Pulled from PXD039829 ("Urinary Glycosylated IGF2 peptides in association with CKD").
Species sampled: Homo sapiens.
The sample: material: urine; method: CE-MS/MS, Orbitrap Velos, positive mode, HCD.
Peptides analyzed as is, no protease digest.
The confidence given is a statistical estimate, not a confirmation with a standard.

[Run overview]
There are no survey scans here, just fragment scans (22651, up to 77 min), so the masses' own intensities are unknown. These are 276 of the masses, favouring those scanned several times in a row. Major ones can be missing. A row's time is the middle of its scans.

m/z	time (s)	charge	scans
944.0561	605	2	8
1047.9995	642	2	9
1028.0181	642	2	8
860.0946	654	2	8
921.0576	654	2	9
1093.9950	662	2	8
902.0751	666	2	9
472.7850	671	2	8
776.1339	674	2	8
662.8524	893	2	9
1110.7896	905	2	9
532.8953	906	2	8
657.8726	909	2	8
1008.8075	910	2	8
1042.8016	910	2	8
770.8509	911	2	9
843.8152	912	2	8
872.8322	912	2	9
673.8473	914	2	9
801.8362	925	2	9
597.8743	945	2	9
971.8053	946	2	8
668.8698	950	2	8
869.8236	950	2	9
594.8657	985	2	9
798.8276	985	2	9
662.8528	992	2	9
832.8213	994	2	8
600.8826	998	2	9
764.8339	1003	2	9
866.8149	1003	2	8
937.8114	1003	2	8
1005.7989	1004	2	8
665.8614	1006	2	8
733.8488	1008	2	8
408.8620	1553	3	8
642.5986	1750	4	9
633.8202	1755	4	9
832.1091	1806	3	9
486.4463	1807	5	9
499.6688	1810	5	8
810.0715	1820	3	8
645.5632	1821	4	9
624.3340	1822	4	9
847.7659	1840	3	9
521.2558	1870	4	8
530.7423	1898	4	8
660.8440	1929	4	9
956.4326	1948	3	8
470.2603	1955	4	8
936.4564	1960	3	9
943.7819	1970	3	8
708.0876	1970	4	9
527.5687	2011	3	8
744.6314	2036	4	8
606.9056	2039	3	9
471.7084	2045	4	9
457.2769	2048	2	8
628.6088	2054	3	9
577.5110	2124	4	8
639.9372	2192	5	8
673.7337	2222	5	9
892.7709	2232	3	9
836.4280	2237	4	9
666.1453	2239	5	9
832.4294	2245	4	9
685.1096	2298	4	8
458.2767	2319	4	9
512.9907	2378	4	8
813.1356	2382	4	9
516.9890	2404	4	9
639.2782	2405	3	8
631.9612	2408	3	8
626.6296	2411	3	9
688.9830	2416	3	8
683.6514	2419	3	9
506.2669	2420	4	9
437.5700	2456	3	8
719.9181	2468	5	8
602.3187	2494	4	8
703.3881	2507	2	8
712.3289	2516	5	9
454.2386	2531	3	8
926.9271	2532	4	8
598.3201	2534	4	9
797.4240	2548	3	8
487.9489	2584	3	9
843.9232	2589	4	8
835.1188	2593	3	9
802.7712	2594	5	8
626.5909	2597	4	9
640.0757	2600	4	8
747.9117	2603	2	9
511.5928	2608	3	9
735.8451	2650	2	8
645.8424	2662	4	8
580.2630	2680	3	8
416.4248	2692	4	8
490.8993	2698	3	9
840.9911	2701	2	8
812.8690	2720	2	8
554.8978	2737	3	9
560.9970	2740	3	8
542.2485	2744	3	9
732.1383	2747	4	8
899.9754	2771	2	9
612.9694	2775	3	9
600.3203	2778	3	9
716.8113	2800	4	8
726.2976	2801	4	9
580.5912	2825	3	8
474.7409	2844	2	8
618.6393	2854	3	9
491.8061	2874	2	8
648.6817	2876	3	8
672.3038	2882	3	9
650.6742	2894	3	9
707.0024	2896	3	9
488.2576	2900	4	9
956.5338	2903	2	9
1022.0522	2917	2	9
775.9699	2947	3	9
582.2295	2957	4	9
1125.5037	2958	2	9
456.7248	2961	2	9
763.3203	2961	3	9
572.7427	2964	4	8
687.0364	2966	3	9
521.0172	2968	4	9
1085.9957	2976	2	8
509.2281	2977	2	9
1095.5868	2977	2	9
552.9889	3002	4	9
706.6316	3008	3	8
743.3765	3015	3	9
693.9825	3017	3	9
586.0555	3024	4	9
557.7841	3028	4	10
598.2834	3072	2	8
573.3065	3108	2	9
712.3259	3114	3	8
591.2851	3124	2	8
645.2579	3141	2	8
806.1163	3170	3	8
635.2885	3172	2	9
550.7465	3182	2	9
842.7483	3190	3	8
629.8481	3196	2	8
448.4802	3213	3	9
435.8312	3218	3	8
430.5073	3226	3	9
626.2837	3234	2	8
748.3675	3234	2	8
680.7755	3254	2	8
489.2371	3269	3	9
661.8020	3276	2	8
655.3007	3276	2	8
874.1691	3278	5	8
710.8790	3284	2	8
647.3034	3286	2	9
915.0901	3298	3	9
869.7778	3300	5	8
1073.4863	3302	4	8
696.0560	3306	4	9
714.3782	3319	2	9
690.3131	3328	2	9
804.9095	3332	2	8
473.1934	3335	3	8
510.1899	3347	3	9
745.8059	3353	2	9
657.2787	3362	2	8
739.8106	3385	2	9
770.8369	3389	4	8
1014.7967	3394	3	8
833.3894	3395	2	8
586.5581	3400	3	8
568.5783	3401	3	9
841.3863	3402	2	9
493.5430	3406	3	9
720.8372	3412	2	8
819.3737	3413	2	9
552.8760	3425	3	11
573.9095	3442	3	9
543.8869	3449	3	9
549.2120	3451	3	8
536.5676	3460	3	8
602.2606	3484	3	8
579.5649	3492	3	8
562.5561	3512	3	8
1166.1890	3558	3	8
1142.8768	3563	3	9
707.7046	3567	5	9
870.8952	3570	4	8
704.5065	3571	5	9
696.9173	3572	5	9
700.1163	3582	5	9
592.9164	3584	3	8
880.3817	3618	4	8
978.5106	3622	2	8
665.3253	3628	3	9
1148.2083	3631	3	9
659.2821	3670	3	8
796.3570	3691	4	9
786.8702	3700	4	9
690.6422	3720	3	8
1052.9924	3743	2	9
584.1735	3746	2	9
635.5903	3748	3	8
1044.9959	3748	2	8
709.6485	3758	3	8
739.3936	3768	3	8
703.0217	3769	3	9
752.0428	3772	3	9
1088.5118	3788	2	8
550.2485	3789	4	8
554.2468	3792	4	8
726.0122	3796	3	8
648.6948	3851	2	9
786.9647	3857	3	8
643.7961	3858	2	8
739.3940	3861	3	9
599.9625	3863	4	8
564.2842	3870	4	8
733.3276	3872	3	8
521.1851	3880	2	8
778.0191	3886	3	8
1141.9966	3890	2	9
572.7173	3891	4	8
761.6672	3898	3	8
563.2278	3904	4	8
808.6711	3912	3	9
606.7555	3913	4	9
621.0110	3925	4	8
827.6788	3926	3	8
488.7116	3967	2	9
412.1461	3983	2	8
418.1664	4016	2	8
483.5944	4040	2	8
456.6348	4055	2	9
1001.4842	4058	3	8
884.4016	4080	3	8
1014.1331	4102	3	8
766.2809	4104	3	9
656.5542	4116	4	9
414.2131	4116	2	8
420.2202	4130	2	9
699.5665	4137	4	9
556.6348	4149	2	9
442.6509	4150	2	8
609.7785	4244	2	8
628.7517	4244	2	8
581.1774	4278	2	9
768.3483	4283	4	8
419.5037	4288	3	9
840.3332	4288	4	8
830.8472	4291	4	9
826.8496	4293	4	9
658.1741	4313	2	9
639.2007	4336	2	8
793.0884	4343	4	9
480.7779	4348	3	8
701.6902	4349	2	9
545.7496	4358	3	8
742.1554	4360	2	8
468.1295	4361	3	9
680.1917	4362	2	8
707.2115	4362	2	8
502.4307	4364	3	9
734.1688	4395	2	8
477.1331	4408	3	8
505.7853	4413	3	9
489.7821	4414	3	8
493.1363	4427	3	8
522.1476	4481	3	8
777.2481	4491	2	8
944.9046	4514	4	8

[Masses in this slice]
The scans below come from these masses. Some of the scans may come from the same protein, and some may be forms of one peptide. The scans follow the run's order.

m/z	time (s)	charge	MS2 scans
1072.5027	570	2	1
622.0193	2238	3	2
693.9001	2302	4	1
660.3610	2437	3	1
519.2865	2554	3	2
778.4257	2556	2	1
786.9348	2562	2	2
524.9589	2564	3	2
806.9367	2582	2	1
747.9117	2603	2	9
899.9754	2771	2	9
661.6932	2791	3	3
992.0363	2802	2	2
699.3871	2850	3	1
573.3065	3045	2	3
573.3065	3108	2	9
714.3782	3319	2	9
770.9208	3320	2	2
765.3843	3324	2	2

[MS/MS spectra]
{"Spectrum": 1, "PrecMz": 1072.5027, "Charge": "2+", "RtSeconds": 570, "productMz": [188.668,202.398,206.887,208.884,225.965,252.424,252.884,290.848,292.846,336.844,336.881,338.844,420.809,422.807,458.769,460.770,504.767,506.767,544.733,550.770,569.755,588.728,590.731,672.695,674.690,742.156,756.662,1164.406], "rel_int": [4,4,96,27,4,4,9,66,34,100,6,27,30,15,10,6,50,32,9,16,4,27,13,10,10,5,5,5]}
Peptide call: not identified

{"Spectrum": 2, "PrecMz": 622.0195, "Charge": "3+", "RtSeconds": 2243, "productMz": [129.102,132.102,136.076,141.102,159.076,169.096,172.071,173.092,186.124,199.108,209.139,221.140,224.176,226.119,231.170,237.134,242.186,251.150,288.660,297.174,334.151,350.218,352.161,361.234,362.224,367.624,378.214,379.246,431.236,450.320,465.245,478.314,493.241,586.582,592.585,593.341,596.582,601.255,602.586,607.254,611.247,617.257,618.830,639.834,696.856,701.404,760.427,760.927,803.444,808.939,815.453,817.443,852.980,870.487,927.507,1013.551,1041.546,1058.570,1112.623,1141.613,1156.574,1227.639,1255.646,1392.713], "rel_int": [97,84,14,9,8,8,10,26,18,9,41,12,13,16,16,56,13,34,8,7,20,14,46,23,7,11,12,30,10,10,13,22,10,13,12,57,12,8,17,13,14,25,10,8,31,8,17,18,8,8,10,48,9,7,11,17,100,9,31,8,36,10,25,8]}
Peptide call: KLHVDPENFRLLGNVL
Estimated confidence: 0.99
Protein: Hemoglobin subunit beta (HBB, P68871) (or a close relative)
What each peak is:
132.102: y1
231.170: y2
242.186: b2
379.246: b3
478.314: b4
593.341: b5
297.174: b5++
618.830: b10++
760.427: b13++
817.443: b14++
224.176: b2-H2O
361.234: b3-H2O
288.660: b5-NH3++
808.939: b14-NH3++
450.320: a4
350.218: LHV internal
352.161: HVD internal
465.245: LHVD internal
760.927: b13++ isotope

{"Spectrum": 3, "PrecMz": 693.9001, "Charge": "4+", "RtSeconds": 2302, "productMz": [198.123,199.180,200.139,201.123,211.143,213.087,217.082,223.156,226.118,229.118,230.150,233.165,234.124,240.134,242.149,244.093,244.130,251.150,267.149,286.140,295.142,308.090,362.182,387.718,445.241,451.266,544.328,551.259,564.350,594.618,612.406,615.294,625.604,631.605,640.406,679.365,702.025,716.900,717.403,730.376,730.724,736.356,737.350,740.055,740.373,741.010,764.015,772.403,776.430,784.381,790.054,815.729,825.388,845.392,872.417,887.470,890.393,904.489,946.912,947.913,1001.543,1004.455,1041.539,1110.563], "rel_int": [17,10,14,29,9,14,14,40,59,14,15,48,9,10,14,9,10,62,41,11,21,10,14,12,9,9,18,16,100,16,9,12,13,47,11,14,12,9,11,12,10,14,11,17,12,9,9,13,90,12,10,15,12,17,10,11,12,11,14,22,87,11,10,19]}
Peptide call: HLEGNKLQVLGKDLLLPQPDLRYL
Estimated confidence: 0.90
Protein: Leucine-rich alpha-2-glycoprotein (LRG1, P02750)
What each peak is:
451.266: y3
564.350: y4
776.430: y6
904.489: y7
1001.543: y8
251.150: b2
551.259: b5
716.900: b13++
887.470: y7-NH3
362.182: b3-H2O
387.718: b7-H2O++
223.156: a2
717.403: b13++ isotope

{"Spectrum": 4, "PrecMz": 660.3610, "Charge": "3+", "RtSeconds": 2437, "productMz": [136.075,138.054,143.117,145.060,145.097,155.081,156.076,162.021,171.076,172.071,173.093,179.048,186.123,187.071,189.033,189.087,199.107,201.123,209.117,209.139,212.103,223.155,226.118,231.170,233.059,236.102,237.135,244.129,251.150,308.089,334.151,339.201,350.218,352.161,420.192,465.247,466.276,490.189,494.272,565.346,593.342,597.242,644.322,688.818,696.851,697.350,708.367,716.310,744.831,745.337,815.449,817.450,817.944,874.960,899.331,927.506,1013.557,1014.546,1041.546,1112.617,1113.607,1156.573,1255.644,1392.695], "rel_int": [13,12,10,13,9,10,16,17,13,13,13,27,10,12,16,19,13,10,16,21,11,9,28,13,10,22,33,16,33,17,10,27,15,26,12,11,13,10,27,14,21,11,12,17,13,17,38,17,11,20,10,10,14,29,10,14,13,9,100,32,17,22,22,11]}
Compared with scan 2, the neutral mass is about 115.02 Da heavier. The peaks in common include that scan's y2. Shifted by that mass, divided by the ion's charge: that scan's b3 to 494.272 (b4 here), b4 to 593.342 (b5 here), b5 to 708.367 (b6 here), b13++ to 817.944 (b14++ here), b14++ to 874.960 (b15++ here).
Peptide call: DKLHVDPENFRLLGNVL
Estimated confidence: 0.90
Protein: Hemoglobin subunit beta (HBB, P68871) (or a close relative)
What each peak is:
231.170: y2
244.129: b2
494.272: b4
593.342: b5
708.367: b6
817.944: b14++
874.960: b15++
226.118: b2-H2O
339.201: b3-H2O
466.276: a4
565.346: a5

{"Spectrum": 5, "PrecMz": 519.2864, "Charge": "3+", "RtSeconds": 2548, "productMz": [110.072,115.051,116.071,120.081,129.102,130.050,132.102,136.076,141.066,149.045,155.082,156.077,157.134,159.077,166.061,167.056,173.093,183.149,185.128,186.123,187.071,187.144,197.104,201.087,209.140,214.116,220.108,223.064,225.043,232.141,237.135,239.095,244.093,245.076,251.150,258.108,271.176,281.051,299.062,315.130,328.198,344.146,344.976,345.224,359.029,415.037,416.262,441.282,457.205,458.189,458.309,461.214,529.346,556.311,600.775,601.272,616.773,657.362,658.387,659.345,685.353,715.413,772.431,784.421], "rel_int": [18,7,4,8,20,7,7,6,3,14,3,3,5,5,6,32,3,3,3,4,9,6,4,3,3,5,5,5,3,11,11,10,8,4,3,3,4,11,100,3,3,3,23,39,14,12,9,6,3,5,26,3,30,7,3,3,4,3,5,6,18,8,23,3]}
Peptide call: KVNVDEVGGEALGRL
Estimated confidence: 0.99
Protein: Hemoglobin subunit beta (HBB, P68871) (or a close relative)
What each peak is:
132.102: y1
345.224: y3
458.309: y4
529.346: y5
658.387: y6
715.413: y7
772.431: y8
441.282: b4
556.311: b5
685.353: b6
784.421: b7
271.176: y2-NH3
328.198: y3-NH3
657.362: a6
244.093: GGE internal
258.108: GEA internal
315.130: GGEA internal
344.146: VDE internal
458.189: NVDE internal

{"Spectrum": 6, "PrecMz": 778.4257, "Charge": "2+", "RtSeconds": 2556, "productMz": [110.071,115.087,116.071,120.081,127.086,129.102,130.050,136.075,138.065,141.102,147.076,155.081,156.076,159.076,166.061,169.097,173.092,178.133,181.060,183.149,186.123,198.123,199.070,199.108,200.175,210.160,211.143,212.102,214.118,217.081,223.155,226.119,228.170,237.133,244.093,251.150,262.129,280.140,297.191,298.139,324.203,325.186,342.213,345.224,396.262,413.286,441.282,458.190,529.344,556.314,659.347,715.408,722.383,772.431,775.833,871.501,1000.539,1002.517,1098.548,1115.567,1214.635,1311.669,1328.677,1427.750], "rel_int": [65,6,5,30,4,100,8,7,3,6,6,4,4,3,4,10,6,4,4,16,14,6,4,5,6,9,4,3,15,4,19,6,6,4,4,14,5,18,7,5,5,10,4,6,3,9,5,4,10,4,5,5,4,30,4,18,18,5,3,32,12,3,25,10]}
Same neutral mass as scan 5, at another charge and at about the same time. Recurring here: scan 5's b4, y3, y5, y7 and y8.
Peptide call: KVNVDEVGGEALGRL
Estimated confidence: 0.99
Protein: Hemoglobin subunit beta (HBB, P68871) (or a close relative)
What each peak is:
345.224: y3
529.344: y5
715.408: y7
772.431: y8
871.501: y9
1000.539: y10
1115.567: y11
1214.635: y12
1328.677: y13
1427.750: y14
228.170: b2
342.213: b3
441.282: b4
1098.548: b11
210.160: b2-H2O
211.143: b2-NH3
324.203: b3-H2O
325.186: b3-NH3
200.175: a2
413.286: a4
214.118: VGG internal
244.093: GGE internal
458.190: NVDE internal

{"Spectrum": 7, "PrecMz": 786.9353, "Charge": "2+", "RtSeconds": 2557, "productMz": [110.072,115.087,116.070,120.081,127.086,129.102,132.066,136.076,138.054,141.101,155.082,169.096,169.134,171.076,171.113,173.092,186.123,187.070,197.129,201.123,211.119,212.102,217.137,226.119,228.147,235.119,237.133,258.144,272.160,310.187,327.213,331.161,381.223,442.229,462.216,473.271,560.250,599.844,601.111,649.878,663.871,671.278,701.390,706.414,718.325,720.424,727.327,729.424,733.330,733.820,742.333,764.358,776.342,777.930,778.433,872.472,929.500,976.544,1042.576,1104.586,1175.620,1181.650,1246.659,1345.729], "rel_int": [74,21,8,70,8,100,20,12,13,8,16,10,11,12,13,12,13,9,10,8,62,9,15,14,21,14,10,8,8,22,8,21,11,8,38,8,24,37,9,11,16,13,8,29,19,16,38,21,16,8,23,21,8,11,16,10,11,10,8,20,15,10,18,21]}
Peptide call: ARVAAGAFQGLRQLD
Estimated confidence: 0.99
Protein: Leucine-rich alpha-2-glycoprotein (LRG1, P02750)
What each peak is:
701.390: y6
1104.586: y10
1175.620: y11
1246.659: y12
1345.729: y13
228.147: b2
327.213: b3
872.472: b9
929.500: b10
1042.576: b11
599.844: b12++
663.871: b13++
720.424: b14++
211.119: b2-NH3
310.187: b3-NH3
381.223: b4-NH3
1181.650: b12-NH3
777.930: p-H2O++
778.433: p-NH3++
120.081: imm F

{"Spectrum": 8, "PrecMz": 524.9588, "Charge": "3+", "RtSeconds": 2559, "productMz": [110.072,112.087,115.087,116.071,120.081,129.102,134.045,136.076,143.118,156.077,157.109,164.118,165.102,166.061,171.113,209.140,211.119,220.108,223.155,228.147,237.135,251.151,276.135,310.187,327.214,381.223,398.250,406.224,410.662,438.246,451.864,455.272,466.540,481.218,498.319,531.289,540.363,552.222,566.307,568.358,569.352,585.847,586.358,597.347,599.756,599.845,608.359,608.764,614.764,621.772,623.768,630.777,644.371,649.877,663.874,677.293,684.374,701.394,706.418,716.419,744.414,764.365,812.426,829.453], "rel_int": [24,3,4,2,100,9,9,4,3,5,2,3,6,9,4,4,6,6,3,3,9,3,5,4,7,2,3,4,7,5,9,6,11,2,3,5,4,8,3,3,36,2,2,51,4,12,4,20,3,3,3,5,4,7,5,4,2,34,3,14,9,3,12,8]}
Same neutral mass as scan 7, at another charge and at about the same time. Recurring here: scan 7's b2, b3, b12++, b13++ and y6.
Peptide call: ARVAAGAFQGLRQLD
Estimated confidence: 0.98
Protein: Leucine-rich alpha-2-glycoprotein (LRG1, P02750)
What each peak is:
134.045: y1
531.289: y4
644.371: y5
701.394: y6
829.453: y7
228.147: b2
327.214: b3
398.250: b4
597.347: b7
744.414: b8
599.845: b12++
663.874: b13++
684.374: y6-NH3
812.426: y7-NH3
406.224: y7-H2O++
211.119: b2-NH3
310.187: b3-NH3
381.223: b4-NH3
569.352: a7
716.419: a8
143.118: VA-CO internal
171.113: VA internal
276.135: FQ internal
455.272: QGLR internal
112.087: imm R-NH3
120.081: imm F

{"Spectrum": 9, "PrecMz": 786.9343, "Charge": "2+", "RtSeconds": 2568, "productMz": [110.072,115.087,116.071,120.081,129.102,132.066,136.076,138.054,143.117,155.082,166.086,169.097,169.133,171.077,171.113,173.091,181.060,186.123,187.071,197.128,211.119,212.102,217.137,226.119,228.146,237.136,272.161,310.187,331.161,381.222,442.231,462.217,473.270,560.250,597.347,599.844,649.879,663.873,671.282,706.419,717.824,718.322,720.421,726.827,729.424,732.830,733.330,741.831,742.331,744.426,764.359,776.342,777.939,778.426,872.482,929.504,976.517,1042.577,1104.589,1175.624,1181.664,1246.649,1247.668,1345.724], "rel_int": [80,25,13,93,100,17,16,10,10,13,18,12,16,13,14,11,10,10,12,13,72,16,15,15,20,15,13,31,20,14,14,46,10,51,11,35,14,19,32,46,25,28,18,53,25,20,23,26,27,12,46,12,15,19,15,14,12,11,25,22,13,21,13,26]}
Same neutral mass as scan 8, at another charge and at about the same time. The peaks in common include that scan's b2, b7, b8, b12++ and b13++.
Peptide call: ARVAAGAFQGLRQLD
Estimated confidence: 0.99
Protein: Leucine-rich alpha-2-glycoprotein (LRG1, P02750)
What each peak is:
976.517: y8
1104.589: y10
1175.624: y11
1246.649: y12
1345.724: y13
228.146: b2
597.347: b7
744.426: b8
872.482: b9
929.504: b10
1042.577: b11
599.844: b12++
663.873: b13++
720.421: b14++
211.119: b2-NH3
310.187: b3-NH3
381.222: b4-NH3
1181.664: b12-NH3
777.939: p-H2O++
778.426: p-NH3++
120.081: imm F

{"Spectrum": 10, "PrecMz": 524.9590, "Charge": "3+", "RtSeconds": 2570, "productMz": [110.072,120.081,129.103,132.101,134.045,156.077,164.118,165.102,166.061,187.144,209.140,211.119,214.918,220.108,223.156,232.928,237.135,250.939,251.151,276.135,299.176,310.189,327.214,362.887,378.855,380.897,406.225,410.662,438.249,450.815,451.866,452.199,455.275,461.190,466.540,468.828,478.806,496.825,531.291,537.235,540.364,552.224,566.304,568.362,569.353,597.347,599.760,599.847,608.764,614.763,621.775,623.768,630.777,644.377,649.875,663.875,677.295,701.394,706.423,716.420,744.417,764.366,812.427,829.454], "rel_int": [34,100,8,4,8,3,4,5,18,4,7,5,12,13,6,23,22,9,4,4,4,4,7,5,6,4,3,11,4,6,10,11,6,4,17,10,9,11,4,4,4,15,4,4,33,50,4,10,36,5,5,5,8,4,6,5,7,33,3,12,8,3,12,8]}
The same precursor as scan 8 and at about the same time. Shared peaks include that scan's b8, b12++, b13++, y1, y4, y5, y6 and y7.
Peptide call: ARVAAGAFQGLRQLD
Estimated confidence: 0.99
Protein: Leucine-rich alpha-2-glycoprotein (LRG1, P02750)
What each peak is:
134.045: y1
531.291: y4
644.377: y5
701.394: y6
829.454: y7
327.214: b3
597.347: b7
299.176: b7++
744.417: b8
599.847: b12++
663.875: b13++
812.427: y7-NH3
406.225: y7-H2O++
211.119: b2-NH3
310.189: b3-NH3
569.353: a7
716.420: a8
276.135: GAF internal
455.275: QGLR internal
120.081: imm F

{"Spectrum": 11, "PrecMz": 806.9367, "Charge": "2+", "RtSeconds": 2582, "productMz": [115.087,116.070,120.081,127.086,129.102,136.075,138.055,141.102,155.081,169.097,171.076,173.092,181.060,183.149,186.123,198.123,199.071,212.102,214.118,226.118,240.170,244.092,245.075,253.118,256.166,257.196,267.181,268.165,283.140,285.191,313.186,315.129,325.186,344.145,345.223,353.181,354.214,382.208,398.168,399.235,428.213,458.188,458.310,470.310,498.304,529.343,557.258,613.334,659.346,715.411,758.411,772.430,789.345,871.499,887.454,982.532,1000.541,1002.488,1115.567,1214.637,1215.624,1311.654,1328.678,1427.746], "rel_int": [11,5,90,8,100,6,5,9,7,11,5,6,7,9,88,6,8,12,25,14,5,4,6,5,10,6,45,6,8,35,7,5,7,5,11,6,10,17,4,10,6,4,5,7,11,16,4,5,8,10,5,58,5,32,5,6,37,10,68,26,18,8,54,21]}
Compared with scan 5, this peptide measures about 57.02 Da heavier. Recurring here: that scan's y3, y4, y5, y7 and y8. Shifted by that mass: scan 5's b4 to 498.304 (b5 here), b5 to 613.334 (b6 here).
Peptide call: GKVNVDEVGGEALGRL
Estimated confidence: 0.99
Protein: Hemoglobin subunit beta (HBB, P68871) (or a close relative)
What each peak is:
345.223: y3
458.310: y4
529.343: y5
715.411: y7
772.430: y8
871.499: y9
1000.541: y10
1115.567: y11
1214.637: y12
1328.678: y13
1427.746: y14
186.123: b2
285.191: b3
399.235: b4
498.304: b5
613.334: b6
982.532: y10-H2O
1311.654: y13-NH3
169.097: b2-NH3
267.181: b3-H2O
268.165: b3-NH3
382.208: b4-NH3
257.196: a3
470.310: a5
214.118: VN internal
244.092: GGE internal
245.075: DE internal
313.186: VNV internal
315.129: GGEA internal
344.145: VDE internal
428.213: VNVD internal
458.188: NVDE internal

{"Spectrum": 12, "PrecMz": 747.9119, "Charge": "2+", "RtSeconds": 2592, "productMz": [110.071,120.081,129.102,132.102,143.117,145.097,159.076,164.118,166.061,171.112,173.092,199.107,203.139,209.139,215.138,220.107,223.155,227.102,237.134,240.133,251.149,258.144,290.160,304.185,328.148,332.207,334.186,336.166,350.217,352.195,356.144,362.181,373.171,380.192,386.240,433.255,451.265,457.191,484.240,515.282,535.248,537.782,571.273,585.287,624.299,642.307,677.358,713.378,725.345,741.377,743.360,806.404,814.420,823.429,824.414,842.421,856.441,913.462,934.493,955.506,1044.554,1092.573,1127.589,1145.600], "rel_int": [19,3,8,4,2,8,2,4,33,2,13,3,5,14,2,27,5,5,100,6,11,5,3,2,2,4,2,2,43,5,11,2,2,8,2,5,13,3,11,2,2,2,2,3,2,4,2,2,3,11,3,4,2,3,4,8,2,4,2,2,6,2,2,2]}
Peptide call: VHLTPEEKSAVTAL
Estimated confidence: 0.99
Protein: Hemoglobin subunit beta (HBB, P68871) (or a close relative)
What each peak is:
132.102: y1
203.139: y2
304.185: y3
1044.554: y10
1145.600: y11
237.134: b2
350.217: b3
451.265: b4
677.358: b6
806.404: b7
934.493: b8
1092.573: b10
1127.589: y11-H2O
332.207: b3-H2O
433.255: b4-H2O
537.782: b10-H2O++
209.139: a2
143.117: AV-CO internal
145.097: TA-CO internal
159.076: SA internal
171.112: AV internal
173.092: TA internal
199.107: TP internal
215.138: LT internal
223.155: HL-CO internal
227.102: PE internal
240.133: EK-H2O internal
251.149: HL internal
258.144: EK internal
328.148: TPE internal
334.186: HLT-H2O internal
352.195: HLT internal
356.144: PEE internal
386.240: KSAV internal
457.191: TPEE internal
484.240: PEEK internal
571.273: PEEKS internal
642.307: PEEKSA internal
110.071: imm H

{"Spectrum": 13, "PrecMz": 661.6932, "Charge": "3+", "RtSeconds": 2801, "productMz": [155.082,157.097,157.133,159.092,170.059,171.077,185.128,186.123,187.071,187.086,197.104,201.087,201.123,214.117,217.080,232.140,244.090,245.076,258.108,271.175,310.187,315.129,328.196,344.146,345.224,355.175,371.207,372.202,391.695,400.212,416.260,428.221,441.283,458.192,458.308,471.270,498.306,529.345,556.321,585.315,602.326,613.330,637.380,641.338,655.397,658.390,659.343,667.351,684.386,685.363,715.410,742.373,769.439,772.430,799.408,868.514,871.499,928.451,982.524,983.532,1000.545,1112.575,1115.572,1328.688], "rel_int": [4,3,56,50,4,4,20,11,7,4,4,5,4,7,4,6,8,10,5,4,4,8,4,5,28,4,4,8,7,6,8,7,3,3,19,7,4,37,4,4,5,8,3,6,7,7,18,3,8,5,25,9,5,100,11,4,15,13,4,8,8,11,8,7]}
Compared with scan 11, the neutral mass is about 370.20 Da heavier. Recurring here: that scan's y4, y5, y7, y8, y9, y10, y11 and y13. Shifted by that mass: that scan's b2 to 556.321 (b5 here), b3 to 655.397 (b6 here), b4 to 769.439 (b7 here), b5 to 868.514 (b8 here), b6 to 983.532 (b9 here).
Peptide call: ALWGKVNVDEVGGEALGRL
Estimated confidence: 0.99
Protein: Hemoglobin subunit beta (HBB, P68871) (or a close relative)
What each peak is:
345.224: y3
458.308: y4
529.345: y5
658.390: y6
715.410: y7
772.430: y8
871.499: y9
1000.545: y10
1115.572: y11
1328.688: y13
185.128: b2
371.207: b3
556.321: b5
655.397: b6
328.196: b6++
769.439: b7
868.514: b8
983.532: b9
1112.575: b10
271.175: y2-NH3
441.283: y4-NH3
982.524: y10-H2O
637.380: b6-H2O
157.133: a2
157.097: VG internal
186.123: GK internal
187.071: GE internal
201.087: EA internal
214.117: VN internal
217.080: DE-CO internal
245.076: DE internal
258.108: GEA internal
315.129: GGEA internal
344.146: VDE internal
372.202: WGK internal
471.270: WGKV internal
159.092: imm W

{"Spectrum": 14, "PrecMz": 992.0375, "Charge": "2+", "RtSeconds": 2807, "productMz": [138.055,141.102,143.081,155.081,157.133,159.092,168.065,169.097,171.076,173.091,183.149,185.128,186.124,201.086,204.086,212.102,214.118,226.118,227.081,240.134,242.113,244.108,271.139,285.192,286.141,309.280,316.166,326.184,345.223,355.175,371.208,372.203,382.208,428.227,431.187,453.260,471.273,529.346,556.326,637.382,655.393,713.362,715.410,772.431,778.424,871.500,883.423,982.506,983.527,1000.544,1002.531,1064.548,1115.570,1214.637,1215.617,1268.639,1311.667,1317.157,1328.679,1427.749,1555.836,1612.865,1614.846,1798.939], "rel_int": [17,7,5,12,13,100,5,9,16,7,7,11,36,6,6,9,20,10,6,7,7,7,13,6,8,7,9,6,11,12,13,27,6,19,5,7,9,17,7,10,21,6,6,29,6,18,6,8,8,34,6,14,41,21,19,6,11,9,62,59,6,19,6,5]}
Same neutral mass as scan 13, at another charge and at about the same time. Recurring here: that scan's y3, y5, y7, y8, y9, y10, y11 and y13.
Peptide call: ALWGKVNVDEVGGEALGRL
Estimated confidence: 0.99
Protein: Hemoglobin subunit beta (HBB, P68871) (or a close relative)
What each peak is:
345.223: y3
529.346: y5
715.410: y7
772.431: y8
871.500: y9
1000.544: y10
1115.570: y11
1214.637: y12
1328.679: y13
1427.749: y14
1555.836: y15
778.424: y15++
1612.865: y16
1798.939: y17
185.128: b2
371.208: b3
428.227: b4
556.326: b5
655.393: b6
983.527: b9
637.382: b6-H2O
157.133: a2
173.091: EA-CO internal
186.124: GK internal
201.086: EA internal
214.118: VN internal
244.108: WG internal
285.192: GKV internal
286.141: EVG internal
372.203: WGK internal
471.273: WGKV internal
159.092: imm W

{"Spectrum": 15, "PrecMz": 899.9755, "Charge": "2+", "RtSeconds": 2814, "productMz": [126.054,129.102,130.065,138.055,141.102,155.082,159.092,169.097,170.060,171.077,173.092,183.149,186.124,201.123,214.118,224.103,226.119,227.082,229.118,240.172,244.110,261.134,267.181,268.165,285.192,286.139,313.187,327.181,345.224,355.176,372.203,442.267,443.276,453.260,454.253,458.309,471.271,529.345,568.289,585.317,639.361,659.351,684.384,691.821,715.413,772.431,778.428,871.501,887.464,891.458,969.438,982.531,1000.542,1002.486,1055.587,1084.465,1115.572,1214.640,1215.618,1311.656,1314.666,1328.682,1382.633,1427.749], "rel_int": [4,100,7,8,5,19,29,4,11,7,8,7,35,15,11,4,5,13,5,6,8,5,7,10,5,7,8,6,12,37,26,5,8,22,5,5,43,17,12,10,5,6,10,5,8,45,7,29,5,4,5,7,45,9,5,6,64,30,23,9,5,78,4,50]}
Against scan 13, this peptide measures about 184.12 Da lighter. Shared peaks include scan 13's y4, y5, y7, y8, y9, y10, y11 and y13. Shifted by that mass: that scan's b5 to 372.203 (b3 here), b6 to 471.271 (b4 here), b7 to 585.317 (b5 here), b8 to 684.384 (b6 here).
Peptide call: WGKVNVDEVGGEALGRL
Estimated confidence: 0.99
Protein: Hemoglobin subunit beta (HBB, P68871) (or a close relative)
What each peak is:
345.224: y3
458.309: y4
529.345: y5
715.413: y7
772.431: y8
871.501: y9
1000.542: y10
1115.572: y11
1214.640: y12
1328.682: y13
1427.749: y14
778.428: y15++
244.110: b2
372.203: b3
471.271: b4
585.317: b5
684.384: b6
982.531: y10-H2O
1311.656: y13-NH3
355.176: b3-NH3
453.260: b4-H2O
568.289: b5-NH3
443.276: a4
891.458: p-NH3++
186.124: GK internal
201.123: EV-CO internal
214.118: VN internal
229.118: EV internal
285.192: GKV internal
286.139: EVG internal
313.187: VNV internal
159.092: imm W

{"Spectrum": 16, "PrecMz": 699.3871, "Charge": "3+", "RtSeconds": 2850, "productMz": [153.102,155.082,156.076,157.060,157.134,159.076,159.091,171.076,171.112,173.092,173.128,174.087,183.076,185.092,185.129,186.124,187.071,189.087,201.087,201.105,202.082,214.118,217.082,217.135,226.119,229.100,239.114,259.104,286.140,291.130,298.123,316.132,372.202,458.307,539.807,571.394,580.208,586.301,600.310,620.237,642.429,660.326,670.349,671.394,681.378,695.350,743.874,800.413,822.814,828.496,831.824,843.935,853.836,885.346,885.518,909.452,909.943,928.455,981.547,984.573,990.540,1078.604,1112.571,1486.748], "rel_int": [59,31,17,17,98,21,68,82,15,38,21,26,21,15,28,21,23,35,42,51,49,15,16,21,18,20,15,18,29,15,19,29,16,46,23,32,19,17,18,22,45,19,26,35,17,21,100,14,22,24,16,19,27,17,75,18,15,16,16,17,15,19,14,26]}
Compared with scan 14, this peptide measures about 113.08 Da heavier. Recurring here: that scan's b2. Moved by the same mass: scan 14's y3 to 458.307 (y4 here), y5 to 642.429 (y6 here), y7 to 828.496 (y8 here), y8 to 885.518 (y9 here), y9 to 984.573 (y10 here).
Peptide call: ALWGKVNVDEVGGEALGRLL
Estimated confidence: 0.90
Protein: Hemoglobin subunit beta (HBB, P68871) (or a close relative)
What each peak is:
458.307: y4
571.394: y5
642.429: y6
828.496: y8
885.518: y9
984.573: y10
185.129: b2
1112.571: b10
157.134: a2
214.118: VGG internal
286.140: EVG internal
372.202: WGK internal
159.091: imm W

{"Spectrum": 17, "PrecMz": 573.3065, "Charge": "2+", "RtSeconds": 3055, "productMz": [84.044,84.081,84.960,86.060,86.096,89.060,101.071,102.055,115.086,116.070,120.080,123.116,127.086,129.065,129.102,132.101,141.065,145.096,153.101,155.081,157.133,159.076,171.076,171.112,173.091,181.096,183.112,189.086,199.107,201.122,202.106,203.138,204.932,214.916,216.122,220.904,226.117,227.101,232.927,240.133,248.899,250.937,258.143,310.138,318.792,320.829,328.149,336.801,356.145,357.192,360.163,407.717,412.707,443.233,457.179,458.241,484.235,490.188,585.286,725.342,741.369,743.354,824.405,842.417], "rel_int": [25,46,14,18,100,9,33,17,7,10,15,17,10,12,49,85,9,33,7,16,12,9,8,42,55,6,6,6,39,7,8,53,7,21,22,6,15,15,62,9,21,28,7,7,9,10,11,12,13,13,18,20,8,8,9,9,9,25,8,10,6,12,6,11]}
Against scan 12, the neutral mass is about 349.21 Da lighter. Recurring here: that scan's y1 and y2. Moved by the same mass: that scan's b6 to 328.149 (b3 here), b8 to 585.286 (b5 here), b10 to 743.354 (b7 here).
Peptide call: TPEEKSAVTAL
Estimated confidence: 0.98
Protein: Hemoglobin subunit beta (HBB, P68871) (or a close relative)
What each peak is:
132.101: y1
203.138: y2
199.107: b2
328.149: b3
585.286: b5
743.354: b7
842.417: b8
181.096: b2-H2O
310.138: b3-H2O
725.342: b7-H2O
824.405: b8-H2O
412.707: b8-H2O++
171.112: a2
240.133: SAV-H2O internal
258.143: SAV internal
356.145: PEE internal
484.235: PEEK internal
84.044: imm E-H2O
84.081: imm K-NH3
86.096: imm L/I
102.055: imm E

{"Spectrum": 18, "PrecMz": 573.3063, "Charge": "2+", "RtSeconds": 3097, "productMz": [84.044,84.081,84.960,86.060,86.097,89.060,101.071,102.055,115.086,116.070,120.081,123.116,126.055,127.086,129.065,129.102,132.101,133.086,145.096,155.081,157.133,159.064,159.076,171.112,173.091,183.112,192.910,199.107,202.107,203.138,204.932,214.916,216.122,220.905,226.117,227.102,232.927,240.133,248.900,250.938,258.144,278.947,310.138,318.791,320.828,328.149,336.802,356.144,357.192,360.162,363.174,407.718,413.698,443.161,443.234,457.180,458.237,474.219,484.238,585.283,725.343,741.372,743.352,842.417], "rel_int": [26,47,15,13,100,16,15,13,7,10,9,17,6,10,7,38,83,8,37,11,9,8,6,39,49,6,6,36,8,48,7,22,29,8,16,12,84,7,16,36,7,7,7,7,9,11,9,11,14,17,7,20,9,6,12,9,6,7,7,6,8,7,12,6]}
The same precursor as scan 17. Shared peaks include that scan's b2, b3, b5, b7, b8, y1 and y2.
Peptide call: TPEEKSAVTAL
Estimated confidence: 0.95
Protein: Hemoglobin subunit beta (HBB, P68871) (or a close relative)
What each peak is:
132.101: y1
203.138: y2
199.107: b2
328.149: b3
585.283: b5
743.352: b7
842.417: b8
310.138: b3-H2O
725.343: b7-H2O
363.174: b7-H2O++
171.112: a2
240.133: SAV-H2O internal
258.144: SAV internal
356.144: PEE internal
474.219: EEKS internal
484.238: PEEK internal
84.044: imm E-H2O
84.081: imm K-NH3
86.097: imm L/I
102.055: imm E

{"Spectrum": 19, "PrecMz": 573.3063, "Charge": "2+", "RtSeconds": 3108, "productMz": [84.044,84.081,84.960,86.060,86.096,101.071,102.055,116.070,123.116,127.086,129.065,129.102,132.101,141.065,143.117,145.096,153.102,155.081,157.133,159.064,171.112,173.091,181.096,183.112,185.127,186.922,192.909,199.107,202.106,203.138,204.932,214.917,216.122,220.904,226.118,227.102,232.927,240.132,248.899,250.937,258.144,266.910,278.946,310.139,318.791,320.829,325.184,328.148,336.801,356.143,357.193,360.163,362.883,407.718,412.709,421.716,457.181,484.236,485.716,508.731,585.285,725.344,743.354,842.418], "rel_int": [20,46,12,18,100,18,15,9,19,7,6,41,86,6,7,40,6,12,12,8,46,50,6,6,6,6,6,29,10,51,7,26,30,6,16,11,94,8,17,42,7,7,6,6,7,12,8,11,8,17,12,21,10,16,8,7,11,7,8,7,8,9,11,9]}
Same precursor as scan 18 and at about the same time. Shared peaks include that scan's b2, b3, b5, b7, b8, y1 and y2.
Peptide call: TPEEKSAVTAL
Estimated confidence: 0.95
Protein: Hemoglobin subunit beta (HBB, P68871) (or a close relative)
What each peak is:
132.101: y1
203.138: y2
199.107: b2
328.148: b3
585.285: b5
743.354: b7
842.418: b8
421.716: b8++
185.127: y2-H2O
181.096: b2-H2O
310.139: b3-H2O
725.344: b7-H2O
412.709: b8-H2O++
171.112: a2
240.132: SAV-H2O internal
258.144: SAV internal
356.143: PEE internal
484.236: PEEK internal
84.044: imm E-H2O
84.081: imm K-NH3
86.096: imm L/I
102.055: imm E

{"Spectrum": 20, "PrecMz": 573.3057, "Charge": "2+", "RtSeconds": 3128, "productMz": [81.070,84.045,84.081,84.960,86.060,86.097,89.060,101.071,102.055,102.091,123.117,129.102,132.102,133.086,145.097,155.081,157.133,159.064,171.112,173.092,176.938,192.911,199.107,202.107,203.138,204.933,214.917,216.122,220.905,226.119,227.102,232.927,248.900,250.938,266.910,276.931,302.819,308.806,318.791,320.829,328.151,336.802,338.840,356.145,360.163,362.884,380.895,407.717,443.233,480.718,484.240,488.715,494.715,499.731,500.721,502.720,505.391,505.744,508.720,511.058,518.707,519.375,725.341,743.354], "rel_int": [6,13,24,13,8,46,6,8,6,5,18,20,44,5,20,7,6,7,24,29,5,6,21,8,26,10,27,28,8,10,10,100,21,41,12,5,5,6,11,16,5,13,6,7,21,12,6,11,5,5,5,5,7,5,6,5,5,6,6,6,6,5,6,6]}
Same precursor as scan 18. Recurring here: that scan's b2, b3, b7, y1 and y2.
Peptide call: TPEEKSAVTAL
Estimated confidence: 0.70
Lower-ranked matches: other (0.30)
Protein: Hemoglobin subunit beta (HBB, P68871) (or a close relative), if the peptide is right
What each peak is:
132.102: y1
203.138: y2
199.107: b2
328.151: b3
743.354: b7
725.341: b7-H2O
171.112: a2
356.145: PEE internal
484.240: PEEK internal
84.045: imm E-H2O
84.081: imm K-NH3
86.097: imm L/I
102.055: imm E

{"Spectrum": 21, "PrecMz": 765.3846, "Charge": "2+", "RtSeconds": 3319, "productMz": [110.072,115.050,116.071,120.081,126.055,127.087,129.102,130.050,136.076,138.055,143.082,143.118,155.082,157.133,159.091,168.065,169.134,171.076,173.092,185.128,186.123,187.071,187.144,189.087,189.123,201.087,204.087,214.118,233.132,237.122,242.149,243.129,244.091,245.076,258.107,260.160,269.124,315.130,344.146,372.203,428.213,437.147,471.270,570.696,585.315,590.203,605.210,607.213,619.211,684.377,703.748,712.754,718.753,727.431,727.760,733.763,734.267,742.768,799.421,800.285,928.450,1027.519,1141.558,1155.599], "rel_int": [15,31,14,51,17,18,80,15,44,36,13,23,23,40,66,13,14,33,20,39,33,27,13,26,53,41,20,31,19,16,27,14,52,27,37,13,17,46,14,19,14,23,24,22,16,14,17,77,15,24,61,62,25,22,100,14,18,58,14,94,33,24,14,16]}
Against scan 15, the neutral mass is about 269.18 Da lighter. Recurring here: that scan's b3, b4, b5 and b6. Shifted by that mass: that scan's y4 to 189.123 (y2 here), y5 to 260.160 (y3 here).
Peptide call: WGKVNVDEVGGEALG
Estimated confidence: 0.99
Protein: Hemoglobin subunit beta (HBB, P68871) (or a close relative)
What each peak is:
189.123: y2
260.160: y3
372.203: b3
471.270: b4
585.315: b5
684.377: b6
928.450: b8
1027.519: b9
1141.558: b11
242.149: y3-H2O
428.213: y5-H2O
159.091: imm W

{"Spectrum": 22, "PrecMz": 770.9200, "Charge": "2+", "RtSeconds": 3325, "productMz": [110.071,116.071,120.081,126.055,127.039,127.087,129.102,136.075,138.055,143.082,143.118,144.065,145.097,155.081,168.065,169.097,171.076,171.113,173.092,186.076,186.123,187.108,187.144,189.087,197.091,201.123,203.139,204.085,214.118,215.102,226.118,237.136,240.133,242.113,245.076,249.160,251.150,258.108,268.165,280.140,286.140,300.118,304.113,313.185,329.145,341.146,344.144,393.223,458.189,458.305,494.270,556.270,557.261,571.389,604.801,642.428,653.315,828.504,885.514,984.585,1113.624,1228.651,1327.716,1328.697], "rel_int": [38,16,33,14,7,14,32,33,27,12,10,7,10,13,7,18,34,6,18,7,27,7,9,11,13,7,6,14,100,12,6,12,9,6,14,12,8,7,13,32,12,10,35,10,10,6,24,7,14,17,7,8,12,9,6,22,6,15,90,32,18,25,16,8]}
Against scan 16, this peptide measures about 555.31 Da lighter. The peaks in common include that scan's y4, y5, y6, y8, y9 and y10. Moved by the same mass: that scan's b10 to 557.261 (b5 here).
Peptide call: VNVDEVGGEALGRLL
Estimated confidence: 0.99
Protein: Hemoglobin subunit beta (HBB, P68871) (or a close relative)
What each peak is:
458.305: y4
571.389: y5
642.428: y6
828.504: y8
885.514: y9
984.585: y10
1113.624: y11
1228.651: y12
1327.716: y13
214.118: b2
313.185: b3
557.261: b5
197.091: b2-NH3
186.123: a2
258.108: GEA internal
286.140: EVG internal
329.145: NVD internal
344.144: VDE internal
458.189: NVDE internal

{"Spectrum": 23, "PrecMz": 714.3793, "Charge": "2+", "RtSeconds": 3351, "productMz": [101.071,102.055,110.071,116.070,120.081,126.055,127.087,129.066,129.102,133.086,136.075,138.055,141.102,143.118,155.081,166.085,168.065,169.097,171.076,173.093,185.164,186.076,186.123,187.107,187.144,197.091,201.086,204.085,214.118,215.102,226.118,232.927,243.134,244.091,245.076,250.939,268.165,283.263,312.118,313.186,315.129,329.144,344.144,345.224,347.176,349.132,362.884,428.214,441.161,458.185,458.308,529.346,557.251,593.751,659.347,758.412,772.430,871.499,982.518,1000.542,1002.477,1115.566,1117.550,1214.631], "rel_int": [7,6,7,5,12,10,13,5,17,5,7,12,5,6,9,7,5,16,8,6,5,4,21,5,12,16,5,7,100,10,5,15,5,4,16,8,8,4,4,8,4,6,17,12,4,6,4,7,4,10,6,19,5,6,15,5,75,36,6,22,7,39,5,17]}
Compared with scan 22, this peptide measures about 113.08 Da lighter. Shared peaks include that scan's b2, b3 and b5. Moved by the same mass: scan 22's y4 to 345.224 (y3 here), y5 to 458.308 (y4 here), y6 to 529.346 (y5 here), y9 to 772.430 (y8 here), y10 to 871.499 (y9 here).
Peptide call: VNVDEVGGEALGRL
Estimated confidence: 0.99
Protein: Hemoglobin subunit beta (HBB, P68871) (or a close relative)
What each peak is:
345.224: y3
458.308: y4
529.346: y5
772.430: y8
871.499: y9
1000.542: y10
1115.566: y11
1214.631: y12
214.118: b2
313.186: b3
428.214: b4
557.251: b5
197.091: b2-NH3
186.123: a2
173.093: EA-CO internal
187.107: VD-CO internal
201.086: EA internal
215.102: VD internal
244.091: GGE internal
245.076: DE internal
315.129: GGEA internal
329.144: NVD internal
344.144: VDE internal
458.185: NVDE internal
102.055: imm E

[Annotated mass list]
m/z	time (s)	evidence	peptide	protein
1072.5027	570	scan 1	unknown	-
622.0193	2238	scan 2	KLHVDPENFRLLGNVL	HBB (or a close relative)
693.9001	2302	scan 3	HLEGNKLQVLGKDLLLPQPDLRYL	LRG1
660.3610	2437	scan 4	DKLHVDPENFRLLGNVL	HBB (or a close relative)
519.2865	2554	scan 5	KVNVDEVGGEALGRL	HBB (or a close relative)
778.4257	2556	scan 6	KVNVDEVGGEALGRL	HBB (or a close relative)
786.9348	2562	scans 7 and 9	ARVAAGAFQGLRQLD	LRG1
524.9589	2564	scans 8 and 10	ARVAAGAFQGLRQLD	LRG1
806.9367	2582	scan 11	GKVNVDEVGGEALGRL	HBB (or a close relative)
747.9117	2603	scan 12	VHLTPEEKSAVTAL	HBB (or a close relative)
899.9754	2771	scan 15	WGKVNVDEVGGEALGRL	HBB (or a close relative)
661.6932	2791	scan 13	ALWGKVNVDEVGGEALGRL	HBB (or a close relative)
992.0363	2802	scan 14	ALWGKVNVDEVGGEALGRL	HBB (or a close relative)
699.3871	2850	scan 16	ALWGKVNVDEVGGEALGRLL	HBB (or a close relative)
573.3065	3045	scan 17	TPEEKSAVTAL	HBB (or a close relative)
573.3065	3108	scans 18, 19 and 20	TPEEKSAVTAL	HBB (or a close relative)
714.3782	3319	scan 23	VNVDEVGGEALGRL	HBB (or a close relative)
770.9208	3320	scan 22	VNVDEVGGEALGRLL	HBB (or a close relative)
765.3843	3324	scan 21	WGKVNVDEVGGEALG	HBB (or a close relative)

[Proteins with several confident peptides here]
- Scans 2, 4, 5, 6, 11, 12, 13, 14, 15, 16, 17, 18, 19, 21, 22 and 23: 12 peptides of Hemoglobin subunit beta (HBB, P68871). These scans cover residues 2-33 and 95-111 of its 147 residues. 2 of the peptides could also come from a close relative. Scan 20 may belong here too.
- Scans 3, 7, 8, 9 and 10: 2 peptides of Leucine-rich alpha-2-glycoprotein (LRG1, P02750). These scans cover residues 218-241 and 249-263 of its 347 residues.